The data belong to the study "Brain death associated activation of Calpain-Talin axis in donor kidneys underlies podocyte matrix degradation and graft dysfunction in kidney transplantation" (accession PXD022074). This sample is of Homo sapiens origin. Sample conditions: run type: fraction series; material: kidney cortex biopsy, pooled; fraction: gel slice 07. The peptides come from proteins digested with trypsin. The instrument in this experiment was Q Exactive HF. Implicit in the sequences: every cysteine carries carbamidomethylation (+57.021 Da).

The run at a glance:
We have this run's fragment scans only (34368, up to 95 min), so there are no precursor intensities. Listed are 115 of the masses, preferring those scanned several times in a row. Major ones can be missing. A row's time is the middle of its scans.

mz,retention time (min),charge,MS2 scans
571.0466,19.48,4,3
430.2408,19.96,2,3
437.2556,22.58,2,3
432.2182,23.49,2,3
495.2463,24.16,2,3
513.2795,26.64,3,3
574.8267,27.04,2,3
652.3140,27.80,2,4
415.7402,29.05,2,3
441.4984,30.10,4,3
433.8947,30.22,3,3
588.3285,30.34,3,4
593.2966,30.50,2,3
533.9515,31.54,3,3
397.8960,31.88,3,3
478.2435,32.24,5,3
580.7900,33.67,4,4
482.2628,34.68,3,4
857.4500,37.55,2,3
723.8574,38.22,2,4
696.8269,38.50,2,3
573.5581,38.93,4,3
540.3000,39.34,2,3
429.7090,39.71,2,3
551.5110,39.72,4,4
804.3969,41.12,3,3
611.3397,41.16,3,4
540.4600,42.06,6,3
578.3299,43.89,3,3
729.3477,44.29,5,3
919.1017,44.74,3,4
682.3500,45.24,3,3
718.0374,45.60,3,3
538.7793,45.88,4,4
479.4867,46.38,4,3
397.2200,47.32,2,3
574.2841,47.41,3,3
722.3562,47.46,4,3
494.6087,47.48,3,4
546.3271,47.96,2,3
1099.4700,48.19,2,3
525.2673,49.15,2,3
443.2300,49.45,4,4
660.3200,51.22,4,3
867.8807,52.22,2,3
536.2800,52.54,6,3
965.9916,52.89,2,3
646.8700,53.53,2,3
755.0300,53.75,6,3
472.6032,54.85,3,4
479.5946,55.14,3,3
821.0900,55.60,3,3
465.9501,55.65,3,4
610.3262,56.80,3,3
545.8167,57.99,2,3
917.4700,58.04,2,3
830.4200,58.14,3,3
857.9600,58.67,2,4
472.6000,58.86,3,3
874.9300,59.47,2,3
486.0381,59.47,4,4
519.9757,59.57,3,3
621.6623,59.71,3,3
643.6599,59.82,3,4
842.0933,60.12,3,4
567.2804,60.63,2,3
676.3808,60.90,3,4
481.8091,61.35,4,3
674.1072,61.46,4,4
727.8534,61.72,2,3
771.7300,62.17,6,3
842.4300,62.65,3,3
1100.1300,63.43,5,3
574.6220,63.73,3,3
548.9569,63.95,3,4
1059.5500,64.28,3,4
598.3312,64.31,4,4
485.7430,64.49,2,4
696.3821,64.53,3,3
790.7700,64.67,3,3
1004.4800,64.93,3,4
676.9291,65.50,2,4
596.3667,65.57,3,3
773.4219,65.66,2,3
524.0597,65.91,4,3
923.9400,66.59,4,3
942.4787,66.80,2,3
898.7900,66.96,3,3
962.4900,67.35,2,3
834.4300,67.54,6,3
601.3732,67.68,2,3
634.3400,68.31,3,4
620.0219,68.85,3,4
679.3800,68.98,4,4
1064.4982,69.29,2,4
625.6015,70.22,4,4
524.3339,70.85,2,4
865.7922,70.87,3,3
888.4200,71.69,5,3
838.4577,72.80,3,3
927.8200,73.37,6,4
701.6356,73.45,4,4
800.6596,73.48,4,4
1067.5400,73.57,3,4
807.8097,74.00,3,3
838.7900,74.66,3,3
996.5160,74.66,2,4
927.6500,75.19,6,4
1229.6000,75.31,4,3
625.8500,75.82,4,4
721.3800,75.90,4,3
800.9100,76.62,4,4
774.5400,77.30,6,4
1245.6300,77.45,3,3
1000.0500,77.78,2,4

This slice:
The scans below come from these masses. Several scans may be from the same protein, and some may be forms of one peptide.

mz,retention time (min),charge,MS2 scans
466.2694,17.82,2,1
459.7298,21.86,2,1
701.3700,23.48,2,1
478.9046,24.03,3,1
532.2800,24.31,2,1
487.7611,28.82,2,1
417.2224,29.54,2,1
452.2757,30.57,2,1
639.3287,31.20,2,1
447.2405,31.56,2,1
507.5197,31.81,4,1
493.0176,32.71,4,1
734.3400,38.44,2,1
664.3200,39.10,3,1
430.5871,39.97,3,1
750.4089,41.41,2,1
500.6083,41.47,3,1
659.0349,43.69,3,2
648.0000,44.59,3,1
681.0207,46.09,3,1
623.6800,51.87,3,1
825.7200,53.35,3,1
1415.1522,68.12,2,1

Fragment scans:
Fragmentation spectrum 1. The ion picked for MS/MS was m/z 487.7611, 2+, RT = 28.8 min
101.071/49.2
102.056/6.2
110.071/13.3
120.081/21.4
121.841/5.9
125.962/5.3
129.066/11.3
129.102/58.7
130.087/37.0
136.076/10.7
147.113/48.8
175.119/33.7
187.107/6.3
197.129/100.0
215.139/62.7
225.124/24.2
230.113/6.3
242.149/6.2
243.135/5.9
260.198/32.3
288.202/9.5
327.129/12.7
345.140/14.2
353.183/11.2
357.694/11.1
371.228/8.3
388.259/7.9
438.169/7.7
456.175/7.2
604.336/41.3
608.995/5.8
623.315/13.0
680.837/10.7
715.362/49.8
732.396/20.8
Fragment assignments: 147.113 (y1 +K); 260.198 (y2 +L); 388.259 (y3 +Q); 604.336 (y5 +DT); 732.396 (y6 +Q); 243.135 (b2 +EL); 129.102 (y1-H2O); 130.087 (y1-NH3); 371.228 (y3-NH3); 715.362 (y6-NH3); 357.694 (y6-H2O++); 225.124 (b2-H2O); 353.183 (b3-H2O); 102.056 (a1); 215.139 (a2); 230.113 (TQ internal); 242.149 (LQ internal); 345.140 (QDT internal); 101.071 (imm(Q))
Possible identities:
1. ELQDTQLK (prob. 99%)

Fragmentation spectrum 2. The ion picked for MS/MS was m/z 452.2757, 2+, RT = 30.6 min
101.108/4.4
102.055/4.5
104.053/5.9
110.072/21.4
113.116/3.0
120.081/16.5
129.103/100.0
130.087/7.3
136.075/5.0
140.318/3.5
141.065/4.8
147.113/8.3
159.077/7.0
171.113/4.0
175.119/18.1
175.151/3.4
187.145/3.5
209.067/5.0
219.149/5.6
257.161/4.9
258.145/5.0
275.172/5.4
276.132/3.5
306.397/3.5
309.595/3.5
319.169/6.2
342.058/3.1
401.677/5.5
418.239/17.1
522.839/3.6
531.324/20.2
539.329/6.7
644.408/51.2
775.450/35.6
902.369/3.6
Fragment assignments: 175.119 (y1 +R); 319.169 (y3 +GS); 418.239 (y4 +V); 531.324 (y5 +L); 644.408 (y6 +L); 775.450 (y7 +M); 257.161 (y5-H2O++); 101.108 (a1); 104.053 (imm(M))
Possible identities:
1. KMLLVGSR (prob. 99%)

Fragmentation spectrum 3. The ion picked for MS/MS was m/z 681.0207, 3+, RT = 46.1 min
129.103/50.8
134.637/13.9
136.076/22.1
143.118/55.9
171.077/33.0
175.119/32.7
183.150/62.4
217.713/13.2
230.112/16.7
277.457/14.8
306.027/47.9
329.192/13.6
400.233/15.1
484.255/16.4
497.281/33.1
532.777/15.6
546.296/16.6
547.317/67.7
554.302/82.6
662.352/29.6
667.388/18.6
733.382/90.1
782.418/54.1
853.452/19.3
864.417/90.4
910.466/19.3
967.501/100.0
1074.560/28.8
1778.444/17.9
Fragment assignments: 175.119 (y1 +R); 547.317 (y5); 662.352 (y6 +N(+0.98)); 733.382 (y7 +A); 864.417 (y8 +M); 1074.560 (y10 +PL); 667.388 (b6); 782.418 (b7 +D); 853.452 (b8 +A); 967.501 (b9 +N); 484.255 (b9++); 532.777 (b10++ +P)
Possible identities:
1. VRVSPQDANPLMAN(+0.98)GTLTR (prob. 99%)

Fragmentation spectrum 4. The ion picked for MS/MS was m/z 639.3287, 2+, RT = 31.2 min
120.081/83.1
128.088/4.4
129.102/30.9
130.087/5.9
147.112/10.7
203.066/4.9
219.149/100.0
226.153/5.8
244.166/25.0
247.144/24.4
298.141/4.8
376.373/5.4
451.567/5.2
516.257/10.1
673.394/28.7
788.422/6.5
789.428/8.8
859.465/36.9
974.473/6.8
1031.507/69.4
Fragment assignments: 147.112 (y1 +K); 673.394 (y5); 788.422 (y6 +D); 859.465 (y7 +A); 974.473 (y8 +D); 1031.507 (y9 +G); 516.257 (y9++); 247.144 (b2 +FV); 129.102 (y1-H2O); 130.087 (y1-NH3); 219.149 (a2); 120.081 (imm(F))
Possible identities:
1. FVGDADLERQK (prob. 99%)

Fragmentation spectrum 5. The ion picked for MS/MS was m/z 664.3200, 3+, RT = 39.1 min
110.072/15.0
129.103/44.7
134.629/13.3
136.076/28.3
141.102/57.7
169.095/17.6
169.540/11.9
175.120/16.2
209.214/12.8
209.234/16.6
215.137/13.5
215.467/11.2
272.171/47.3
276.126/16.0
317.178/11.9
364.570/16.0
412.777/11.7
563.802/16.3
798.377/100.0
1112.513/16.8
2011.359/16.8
Fragment assignments: 175.120 (y1 +R); 1112.513 (y9); 169.095 (b2 +AP); 798.377 (b15++); 141.102 (a2); 215.137 (LT internal); 136.076 (imm(Y))
Possible identities:
1. APPEPADSLTEACKQYGR selected as M+1 (prob. 60%)

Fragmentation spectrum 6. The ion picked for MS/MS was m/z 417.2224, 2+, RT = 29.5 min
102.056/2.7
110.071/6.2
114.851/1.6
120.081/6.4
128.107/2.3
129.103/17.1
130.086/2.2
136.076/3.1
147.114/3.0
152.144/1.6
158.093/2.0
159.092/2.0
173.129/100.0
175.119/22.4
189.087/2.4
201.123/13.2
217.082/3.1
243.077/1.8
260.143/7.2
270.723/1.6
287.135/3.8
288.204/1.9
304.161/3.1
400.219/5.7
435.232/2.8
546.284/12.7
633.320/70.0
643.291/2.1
Fragment assignments: 175.119 (y1 +R); 304.161 (y2 +E); 546.284 (y4 +EI); 633.320 (y5 +S); 201.123 (b2 +SL); 158.093 (y1-NH3); 287.135 (y2-NH3); 400.219 (y3-NH3); 173.129 (a2); 189.087 (SE-CO internal); 217.082 (SE internal); 102.056 (imm(E))
Possible identities:
1. SLSEIER (prob. 90%)

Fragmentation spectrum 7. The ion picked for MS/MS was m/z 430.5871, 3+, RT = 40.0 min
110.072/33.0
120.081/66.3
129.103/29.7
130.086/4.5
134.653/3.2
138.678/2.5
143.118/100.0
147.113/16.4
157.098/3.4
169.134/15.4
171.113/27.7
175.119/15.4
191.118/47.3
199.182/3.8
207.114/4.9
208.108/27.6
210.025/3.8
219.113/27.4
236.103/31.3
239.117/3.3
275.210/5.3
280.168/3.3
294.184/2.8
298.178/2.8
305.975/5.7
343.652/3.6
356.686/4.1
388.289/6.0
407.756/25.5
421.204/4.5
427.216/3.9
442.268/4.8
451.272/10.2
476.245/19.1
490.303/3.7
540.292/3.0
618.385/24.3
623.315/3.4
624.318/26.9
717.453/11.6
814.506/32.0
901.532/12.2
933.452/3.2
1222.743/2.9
Fragment assignments: 147.113 (y1 +K); 275.210 (y2 +K); 388.289 (y3 +L); 618.385 (y5 +TE); 717.453 (y6 +V); 814.506 (y7 +P); 407.756 (y7++); 901.532 (y8 +S); 451.272 (y8++); 171.113 (b2 +AV); 129.103 (y1-H2O); 130.086 (y1-NH3); 442.268 (y8-H2O++); 143.118 (a2); 191.118 (AF-CO internal); 219.113 (AF internal); 280.168 (PVT-H2O internal); 298.178 (PVT internal); 120.081 (imm(F))
Possible identities:
1. AVAFSPVTELKK (prob. 99%)

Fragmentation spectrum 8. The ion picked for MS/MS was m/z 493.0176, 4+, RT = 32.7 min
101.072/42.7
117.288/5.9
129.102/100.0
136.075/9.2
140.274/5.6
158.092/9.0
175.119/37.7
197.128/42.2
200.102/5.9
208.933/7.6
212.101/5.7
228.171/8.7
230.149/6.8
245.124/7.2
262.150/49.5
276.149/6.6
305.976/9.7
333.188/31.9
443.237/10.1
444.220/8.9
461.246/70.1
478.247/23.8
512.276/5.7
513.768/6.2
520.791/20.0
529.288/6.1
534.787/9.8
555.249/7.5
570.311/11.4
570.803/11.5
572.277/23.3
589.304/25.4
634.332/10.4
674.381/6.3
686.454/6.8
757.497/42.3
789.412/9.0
Fragment assignments: 175.119 (y1 +R); 262.150 (y2 +S); 333.188 (y3 +A); 461.246 (y4 +Q); 589.304 (y5 +Q); 228.171 (b2 +VK); 478.247 (b9++); 534.787 (b10++ +L); 570.311 (b11++ +A); 634.332 (b12++ +Q); 158.092 (y1-NH3); 245.124 (y2-NH3); 443.237 (y4-H2O); 444.220 (y4-NH3); 572.277 (y5-NH3); 200.102 (AQ internal); 212.101 (PN internal); 101.072 (imm(Q))
Possible identities:
1. VKADKDSPNLAQLQQASR (prob. 98%)

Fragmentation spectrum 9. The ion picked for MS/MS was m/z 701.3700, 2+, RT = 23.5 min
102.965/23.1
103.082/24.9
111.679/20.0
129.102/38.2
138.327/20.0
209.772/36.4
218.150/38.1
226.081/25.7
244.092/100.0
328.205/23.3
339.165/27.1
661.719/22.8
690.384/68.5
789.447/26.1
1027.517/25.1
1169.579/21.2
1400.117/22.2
Fragment assignments: 218.150 (y2 +AK); 690.384 (y6); 789.447 (y7 +V); 244.092 (b2 +EN); 129.102 (y1-H2O); 226.081 (b2-H2O); 339.165 (b3-H2O)
Possible identities:
1. ENIQQVSQKEAK (prob. 90%)

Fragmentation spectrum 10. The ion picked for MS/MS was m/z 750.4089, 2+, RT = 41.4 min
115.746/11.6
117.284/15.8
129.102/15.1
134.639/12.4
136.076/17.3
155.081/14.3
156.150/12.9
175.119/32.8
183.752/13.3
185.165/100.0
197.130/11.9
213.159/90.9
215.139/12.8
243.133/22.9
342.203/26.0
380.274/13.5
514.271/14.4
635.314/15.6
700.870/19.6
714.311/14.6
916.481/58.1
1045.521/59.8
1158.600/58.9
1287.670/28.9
Fragment assignments: 175.119 (y1 +R); 916.481 (y7); 1045.521 (y8 +E); 1158.600 (y9 +L); 1287.670 (y10 +E); 700.870 (y11++ +L); 213.159 (b2 +VL); 342.203 (b3 +E); 514.271 (y8-H2O++); 635.314 (y10-H2O++); 185.165 (a2); 215.139 (LE-CO internal); 243.133 (LE internal)
Possible identities:
1. VLELENELQKER (prob. 99%)

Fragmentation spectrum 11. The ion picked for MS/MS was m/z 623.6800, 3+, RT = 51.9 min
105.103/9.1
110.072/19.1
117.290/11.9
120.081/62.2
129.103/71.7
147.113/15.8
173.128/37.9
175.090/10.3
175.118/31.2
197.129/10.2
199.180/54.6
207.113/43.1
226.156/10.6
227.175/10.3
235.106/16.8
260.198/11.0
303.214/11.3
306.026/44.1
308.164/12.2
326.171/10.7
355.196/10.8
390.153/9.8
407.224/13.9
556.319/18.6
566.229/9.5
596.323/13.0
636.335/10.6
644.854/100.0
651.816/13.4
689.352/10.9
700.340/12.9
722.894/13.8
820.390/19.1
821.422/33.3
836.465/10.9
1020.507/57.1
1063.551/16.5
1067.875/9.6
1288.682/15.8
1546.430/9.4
Fragment assignments: 175.118 (y1 +R); 303.214 (y2 +K); 821.422 (y6); 1063.551 (y8 +EI); 596.323 (y9++ +K); 1288.682 (y10 +P); 644.854 (y10++); 722.894 (y12++ +GV); 326.171 (b3 +(-17.03)-QLT); 636.335 (y10-NH3++); 207.113 (b2-H2O); 308.164 (b3-H2O); 407.224 (b4-H2O); 197.129 (a2); 226.156 (PK internal); 355.196 (PKE internal); 120.081 (imm(F))
Possible identities:
1. (-17.03)-QLTVGVPKEIFQNEKR (prob. 99%)

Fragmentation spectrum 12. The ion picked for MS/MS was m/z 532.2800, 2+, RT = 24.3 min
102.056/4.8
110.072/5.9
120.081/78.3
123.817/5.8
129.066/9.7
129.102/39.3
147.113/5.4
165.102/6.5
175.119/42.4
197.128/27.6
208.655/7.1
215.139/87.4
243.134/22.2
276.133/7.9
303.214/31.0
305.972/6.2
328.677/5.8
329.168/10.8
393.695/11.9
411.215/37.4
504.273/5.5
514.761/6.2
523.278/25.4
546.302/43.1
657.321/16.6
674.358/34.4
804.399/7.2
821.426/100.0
Against scan 11, the neutral mass is about 805.47 Da lighter. Recurring here: that scan's y1, y2 and y6.
Fragment assignments: 175.119 (y1 +R); 303.214 (y2 +K); 546.302 (y4 +NE); 674.358 (y5 +Q); 821.426 (y6 +F); 411.215 (y6++); 243.134 (b2 +EI); 328.677 (y5-H2O++); 329.168 (y5-NH3++); 804.399 (y6-NH3); 102.056 (a1); 215.139 (a2); 523.278 (parent-H2O++); 276.133 (FQ internal); 120.081 (imm(F))
Possible identities:
1. EIFQNEKR (prob. 99%)

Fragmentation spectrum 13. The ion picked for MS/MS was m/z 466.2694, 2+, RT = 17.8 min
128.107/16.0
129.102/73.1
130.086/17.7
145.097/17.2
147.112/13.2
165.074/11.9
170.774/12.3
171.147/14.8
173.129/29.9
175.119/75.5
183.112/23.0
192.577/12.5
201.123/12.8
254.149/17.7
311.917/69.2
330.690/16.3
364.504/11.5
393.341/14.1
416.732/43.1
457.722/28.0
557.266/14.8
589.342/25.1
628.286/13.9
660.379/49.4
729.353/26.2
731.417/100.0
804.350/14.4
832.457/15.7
Fragment assignments: 175.119 (y1 +R); 589.342 (y5); 660.379 (y6 +A); 330.690 (y6++); 731.417 (y7 +A); 832.457 (y8 +T); 416.732 (y8++); 201.123 (b2 +VT); 183.112 (b2-H2O); 254.149 (b3-H2O); 173.129 (a2)
Possible identities:
1. VTAAGQTKR (prob. 99%)

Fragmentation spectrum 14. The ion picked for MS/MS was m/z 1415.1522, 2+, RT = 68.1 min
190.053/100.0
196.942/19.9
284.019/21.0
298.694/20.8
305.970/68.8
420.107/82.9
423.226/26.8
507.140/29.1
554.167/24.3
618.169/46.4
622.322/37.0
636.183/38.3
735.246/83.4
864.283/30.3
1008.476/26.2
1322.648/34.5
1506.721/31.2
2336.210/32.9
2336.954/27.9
Fragment assignments: 423.226 (y3 +FEK); 622.322 (y5 +AQ); 1008.476 (y8 +EQE); 1322.648 (y11 +SVK); 190.053 (b1 +(+42.01)-M(+15.99)); 420.107 (b3 +DD); 507.140 (b4 +S); 636.183 (b5 +E); 735.246 (b6 +V); 864.283 (b7 +E); 618.169 (b5-H2O)
Possible identities:
1. (+42.01)-M(+15.99)DDSEVESTASILASVKEQEAQFEK (prob. 90%)

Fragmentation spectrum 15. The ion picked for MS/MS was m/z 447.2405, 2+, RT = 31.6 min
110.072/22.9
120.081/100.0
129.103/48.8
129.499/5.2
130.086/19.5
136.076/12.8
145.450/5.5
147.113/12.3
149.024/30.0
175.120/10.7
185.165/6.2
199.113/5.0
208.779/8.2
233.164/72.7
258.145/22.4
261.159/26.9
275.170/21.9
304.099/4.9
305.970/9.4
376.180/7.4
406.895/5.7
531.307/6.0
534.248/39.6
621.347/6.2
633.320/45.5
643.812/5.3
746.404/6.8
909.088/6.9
Fragment assignments: 147.113 (y1 +K); 275.170 (y2 +Q); 534.248 (y5 +SGD); 633.320 (y6 +V); 746.404 (y7 +L); 261.159 (b2 +FL); 129.103 (y1-H2O); 130.086 (y1-NH3); 258.145 (y2-NH3); 233.164 (a2); 120.081 (imm(F))
Possible identities:
1. FLVSGDQK (prob. 99%)

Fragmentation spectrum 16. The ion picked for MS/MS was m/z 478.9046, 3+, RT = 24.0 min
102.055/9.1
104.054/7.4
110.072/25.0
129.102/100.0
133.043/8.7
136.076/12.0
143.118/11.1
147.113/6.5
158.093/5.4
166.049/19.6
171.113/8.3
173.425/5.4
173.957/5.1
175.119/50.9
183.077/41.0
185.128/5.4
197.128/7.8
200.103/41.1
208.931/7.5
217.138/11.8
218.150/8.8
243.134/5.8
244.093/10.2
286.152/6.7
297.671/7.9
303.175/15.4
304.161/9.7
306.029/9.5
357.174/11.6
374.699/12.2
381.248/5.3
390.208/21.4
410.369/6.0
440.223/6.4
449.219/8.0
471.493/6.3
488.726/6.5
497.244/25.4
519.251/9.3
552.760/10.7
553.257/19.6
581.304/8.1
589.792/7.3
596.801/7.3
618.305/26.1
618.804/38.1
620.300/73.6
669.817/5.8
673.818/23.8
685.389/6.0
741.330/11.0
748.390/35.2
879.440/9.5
Fragment assignments: 175.119 (y1 +R); 303.175 (y2 +Q); 390.208 (y3 +S); 519.251 (y4 +E); 620.300 (y5 +T); 748.390 (y6 +K); 374.699 (y6++); 879.440 (y7 +M); 440.223 (y7++); 497.244 (y8++ +N); 618.305 (y10++ +LE); 200.103 (b2 +AQ); 158.093 (y1-NH3); 286.152 (y2-NH3); 488.726 (y8-NH3++); 552.760 (y9-H2O++); 553.257 (y9-NH3++); 673.818 (y11-NH3++); 183.077 (b2-NH3); 243.134 (LE internal); 244.093 (EN internal); 357.174 (LEN internal); 102.055 (imm(E)); 104.054 (imm(M)); 618.804 (y10++ isotope)
Possible identities:
1. AQLENMKTESQR (prob. 99%)

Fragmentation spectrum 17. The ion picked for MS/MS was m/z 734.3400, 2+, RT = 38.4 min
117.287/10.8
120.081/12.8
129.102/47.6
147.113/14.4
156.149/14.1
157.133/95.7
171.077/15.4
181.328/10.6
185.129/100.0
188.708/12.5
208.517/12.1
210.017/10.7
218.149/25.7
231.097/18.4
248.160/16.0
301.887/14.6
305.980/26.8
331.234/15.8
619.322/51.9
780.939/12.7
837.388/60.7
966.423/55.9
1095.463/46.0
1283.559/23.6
Fragment assignments: 147.113 (y1 +K); 218.149 (y2 +A); 331.234 (y3 +L); 619.322 (y5 +CQ); 837.388 (y7 +SM); 1283.559 (y11); 185.129 (b2 +LA); 129.102 (y1-H2O); 157.133 (a2); 231.097 (TE internal)
Possible identities:
1. LASTEESMCQLAK (prob. 90%)

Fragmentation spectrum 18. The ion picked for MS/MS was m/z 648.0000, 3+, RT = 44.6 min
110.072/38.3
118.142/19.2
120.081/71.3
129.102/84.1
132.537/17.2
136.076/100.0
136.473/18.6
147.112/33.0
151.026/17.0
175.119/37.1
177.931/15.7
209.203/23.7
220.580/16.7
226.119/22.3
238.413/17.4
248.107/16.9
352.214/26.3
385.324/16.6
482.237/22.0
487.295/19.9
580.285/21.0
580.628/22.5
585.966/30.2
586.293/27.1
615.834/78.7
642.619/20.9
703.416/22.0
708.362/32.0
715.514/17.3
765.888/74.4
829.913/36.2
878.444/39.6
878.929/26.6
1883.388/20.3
Fragment assignments: 175.119 (y1 +R); 703.416 (y6); 352.214 (y6++); 615.834 (y11++); 765.888 (y14++ +DAN); 829.913 (y15++ +Q); 878.444 (y16++ +P); 585.966 (y16+++)
Possible identities:
1. VSPQDANPLMAN(+0.98)GTLTRR (prob. 90%)

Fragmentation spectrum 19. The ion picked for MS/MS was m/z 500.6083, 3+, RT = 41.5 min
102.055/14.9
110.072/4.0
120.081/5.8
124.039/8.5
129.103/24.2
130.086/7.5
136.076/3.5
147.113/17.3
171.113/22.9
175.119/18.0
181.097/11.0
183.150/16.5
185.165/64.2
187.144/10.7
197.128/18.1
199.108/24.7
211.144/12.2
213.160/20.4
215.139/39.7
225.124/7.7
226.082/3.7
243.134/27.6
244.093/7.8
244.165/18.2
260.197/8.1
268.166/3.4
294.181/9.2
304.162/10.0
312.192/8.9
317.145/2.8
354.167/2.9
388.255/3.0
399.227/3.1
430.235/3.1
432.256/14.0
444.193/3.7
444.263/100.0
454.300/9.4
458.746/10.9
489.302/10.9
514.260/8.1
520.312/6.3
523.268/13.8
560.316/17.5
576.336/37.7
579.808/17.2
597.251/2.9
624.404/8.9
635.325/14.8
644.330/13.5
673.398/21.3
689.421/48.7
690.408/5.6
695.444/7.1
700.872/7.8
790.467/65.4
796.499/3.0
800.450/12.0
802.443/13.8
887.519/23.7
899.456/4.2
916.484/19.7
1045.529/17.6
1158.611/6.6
The same neutral mass as scan 10, in a different charge state and at about the same time. The peaks in common include scan 10's b2, y1, y7, y8, y9 and y11++.
Fragment assignments: 175.119 (y1 +R); 304.162 (y2 +E); 432.256 (y3 +K); 560.316 (y4 +Q); 673.398 (y5 +L); 802.443 (y6 +E); 916.484 (y7 +N); 458.746 (y7++); 1045.529 (y8 +E); 523.268 (y8++); 1158.611 (y9 +L); 579.808 (y9++); 644.330 (y10++ +E); 700.872 (y11++ +L); 213.160 (b2 +VL); 899.456 (y7-NH3); 514.260 (y8-H2O++); 635.325 (y10-H2O++); 185.165 (a2); 102.055 (imm(E))
Possible identities:
1. VLELENELQKER (prob. 99%)
Looks chimeric with: IPTISTQLK [z=2] - 147.113 (y1); 211.144 (b2); 260.197 (y2); 312.192 (b3); 388.255 (y3); 489.302 (y4); 576.336 (y5); 689.421 (y6); 790.467 (y7); 887.519 (y8)

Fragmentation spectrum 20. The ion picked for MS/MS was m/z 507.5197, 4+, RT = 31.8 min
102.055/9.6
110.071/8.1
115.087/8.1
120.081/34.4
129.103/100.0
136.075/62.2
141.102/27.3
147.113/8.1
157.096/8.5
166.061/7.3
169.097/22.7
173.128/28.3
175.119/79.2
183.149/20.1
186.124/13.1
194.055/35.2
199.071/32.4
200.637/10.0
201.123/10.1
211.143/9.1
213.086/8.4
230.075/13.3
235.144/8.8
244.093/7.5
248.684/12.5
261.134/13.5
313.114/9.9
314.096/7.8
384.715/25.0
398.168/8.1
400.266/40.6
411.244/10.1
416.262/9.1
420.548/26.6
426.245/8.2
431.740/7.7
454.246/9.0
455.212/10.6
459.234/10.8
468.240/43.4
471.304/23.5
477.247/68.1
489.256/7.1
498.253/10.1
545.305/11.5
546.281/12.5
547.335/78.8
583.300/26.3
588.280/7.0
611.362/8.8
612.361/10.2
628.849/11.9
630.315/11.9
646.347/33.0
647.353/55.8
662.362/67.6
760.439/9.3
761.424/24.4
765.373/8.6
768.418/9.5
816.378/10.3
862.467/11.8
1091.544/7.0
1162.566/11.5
Fragment assignments: 175.119 (y1 +R); 400.266 (y3 +PK); 200.637 (y3++); 547.335 (y4 +F); 662.362 (y5 +D); 761.424 (y6 +V); 862.467 (y7 +T); 431.740 (y7++); 489.256 (y8++ +D); 1091.544 (y9 +N); 546.281 (y9++); 1162.566 (y10 +A); 630.315 (y11++ +P); 420.548 (y11+++); 186.124 (b2 +GK); 768.418 (b7); 384.715 (b7++); 583.300 (b11++); 169.097 (b2-NH3); 398.168 (DPAN internal); 455.212 (PIED internal); 102.055 (imm(E)); 120.081 (imm(F))
Possible identities:
1. GKKPIEDPANDTVDFPKR (prob. 99%)

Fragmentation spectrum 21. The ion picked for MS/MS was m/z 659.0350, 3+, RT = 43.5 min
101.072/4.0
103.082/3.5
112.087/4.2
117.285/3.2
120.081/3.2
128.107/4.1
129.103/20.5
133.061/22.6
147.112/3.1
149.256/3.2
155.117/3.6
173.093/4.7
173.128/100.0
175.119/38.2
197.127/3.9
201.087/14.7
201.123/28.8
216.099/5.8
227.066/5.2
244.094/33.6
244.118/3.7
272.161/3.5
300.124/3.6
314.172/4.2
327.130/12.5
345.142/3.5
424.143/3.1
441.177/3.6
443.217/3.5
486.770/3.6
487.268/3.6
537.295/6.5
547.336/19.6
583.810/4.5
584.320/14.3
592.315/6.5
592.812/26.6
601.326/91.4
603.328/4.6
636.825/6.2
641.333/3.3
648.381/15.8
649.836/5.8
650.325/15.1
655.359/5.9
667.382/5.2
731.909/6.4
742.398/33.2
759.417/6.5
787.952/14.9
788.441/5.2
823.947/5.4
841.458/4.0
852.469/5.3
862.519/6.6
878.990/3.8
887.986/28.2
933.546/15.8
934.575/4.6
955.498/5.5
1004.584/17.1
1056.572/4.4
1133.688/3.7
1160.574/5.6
Fragment assignments: 147.112 (y1 +K); 547.336 (y4 +PFR); 648.381 (y5 +T); 862.519 (y7 +TI); 933.546 (y8 +A); 1004.584 (y9 +A); 787.952 (y14++); 852.469 (y15++ +E); 887.986 (y16++ +A); 201.123 (b2 +TV); 272.161 (b3 +A); 129.103 (y1-H2O); 878.990 (y16-H2O++); 655.359 (b13-H2O++); 173.128 (a2); 314.172 (AEL internal); 112.087 (imm(R-NH3)); 120.081 (imm(F))
Possible identities:
1. TVAELEAEKAATITPFRK (prob. 99%)

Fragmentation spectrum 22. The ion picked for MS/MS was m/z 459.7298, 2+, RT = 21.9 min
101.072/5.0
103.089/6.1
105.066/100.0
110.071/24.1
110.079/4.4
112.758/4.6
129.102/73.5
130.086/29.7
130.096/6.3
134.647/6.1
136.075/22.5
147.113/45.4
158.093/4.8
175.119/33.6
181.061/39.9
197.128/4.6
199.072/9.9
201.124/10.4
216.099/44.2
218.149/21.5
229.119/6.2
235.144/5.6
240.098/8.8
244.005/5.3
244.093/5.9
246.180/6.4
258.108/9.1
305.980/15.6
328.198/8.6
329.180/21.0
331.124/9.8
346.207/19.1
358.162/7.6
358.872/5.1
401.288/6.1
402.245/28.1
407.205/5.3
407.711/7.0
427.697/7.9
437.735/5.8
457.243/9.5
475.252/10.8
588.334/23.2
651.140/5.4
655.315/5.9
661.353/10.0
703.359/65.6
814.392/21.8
Fragment assignments: 147.113 (y1 +K); 218.149 (y2 +A); 346.207 (y3 +Q); 475.252 (y4 +E); 588.334 (y5 +L); 703.359 (y6 +D); 216.099 (b2 +SQ); 331.124 (b3 +D); 129.102 (y1-H2O); 130.086 (y1-NH3); 201.124 (y2-NH3); 328.198 (y3-H2O); 329.180 (y3-NH3); 457.243 (y4-H2O); 814.392 (y7-NH3); 407.205 (y7-H2O++); 199.072 (b2-NH3); 229.119 (DL internal); 240.098 (EQ-H2O internal); 244.093 (QD internal); 258.108 (EQ internal); 358.162 (DLE internal); 101.072 (imm(Q))
Possible identities:
1. SQDLEQAK (prob. 99%)

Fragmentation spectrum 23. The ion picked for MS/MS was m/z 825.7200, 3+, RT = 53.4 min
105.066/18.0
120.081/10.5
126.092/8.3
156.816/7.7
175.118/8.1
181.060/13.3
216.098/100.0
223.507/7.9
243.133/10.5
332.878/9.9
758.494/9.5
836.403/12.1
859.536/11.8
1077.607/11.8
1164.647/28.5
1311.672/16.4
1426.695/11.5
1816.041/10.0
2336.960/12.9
Fragment assignments: 175.118 (y1 +R); 758.494 (y6); 859.536 (y7 +T); 1077.607 (y9 +SM); 1164.647 (y10 +S); 836.403 (y14++); 216.098 (b2 +SQ); 243.133 (IE internal); 120.081 (imm(F))
Possible identities:
1. SQIEETDNMDFSSMTLTQIKR selected as M+1 (prob. 80%)
2. SQIEETDN(+0.98)MDFSSMTLTQIKR (prob. 10%)
Either deamidation, or the instrument picked a heavier isotope.

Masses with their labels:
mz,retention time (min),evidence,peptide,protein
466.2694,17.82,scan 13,VTAAGQTKR,DYSF
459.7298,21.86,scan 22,SQDLEQAK,CC2D1B
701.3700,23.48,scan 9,ENIQQVSQKEAK,OXR1
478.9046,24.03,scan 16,AQLENMKTESQR,HIP1
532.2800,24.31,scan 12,EIFQNEKR,NNT
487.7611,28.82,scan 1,ELQDTQLK,HIP1
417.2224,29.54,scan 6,SLSEIER,HIP1 (or a close relative)
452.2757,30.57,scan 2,KMLLVGSR,HIP1
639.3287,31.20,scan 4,FVGDADLERQK,CTNND1
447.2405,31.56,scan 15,FLVSGDQK,SLC43A2
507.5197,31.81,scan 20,GKKPIEDPANDTVDFPKR,CTNND1
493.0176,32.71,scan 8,VKADKDSPNLAQLQQASR,HIP1
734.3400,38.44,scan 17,LASTEESMCQLAK,HIP1
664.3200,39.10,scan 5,APPEPADSLTEACKQYGR selected as M+1 (uncertain),"HIP1, if the peptide is right"
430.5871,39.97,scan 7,AVAFSPVTELKK,PFKL
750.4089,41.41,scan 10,VLELENELQKER,HIP1
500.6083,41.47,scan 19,VLELENELQKER,HIP1
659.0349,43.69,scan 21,TVAELEAEKAATITPFRK,NNT
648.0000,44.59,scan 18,VSPQDANPLMAN(+0.98)GTLTRR,CTNND1
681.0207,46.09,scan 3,VRVSPQDANPLMAN(+0.98)GTLTR,CTNND1
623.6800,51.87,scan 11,(-17.03)-QLTVGVPKEIFQNEKR,NNT
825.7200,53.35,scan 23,SQIEETDNMDFSSMTLTQIKR selected as M+1 (uncertain),HIP1
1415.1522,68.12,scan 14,(+42.01)-M(+15.99)DDSEVESTASILASVKEQEAQFEK,CTNND1

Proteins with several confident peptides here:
- Scans 1, 2, 6, 8, 10, 16, 17, 19 and 23: 8 peptides of Huntingtin-interacting protein 1 (HIP1, O00291). These scans cover residues 389-400, 453-459, 597-617, 621-628, 923-940, 958-978 and 987-998 of its 1037 residues. 1 of the peptides could also come from a close relative. Scan 5 may belong here too.
- Scans 3, 4, 14, 18 and 20: 5 peptides of Catenin delta-1 (CTNND1, O60716). These scans cover residues 1-25, 44-63, 69-79 and 632-649 of its 968 residues.
- Scans 11, 12 and 21: 3 peptides of NAD(P) transhydrogenase, mitochondrial (NNT, Q13423). These scans cover residues 56-71 and 454-471 of its 1086 residues.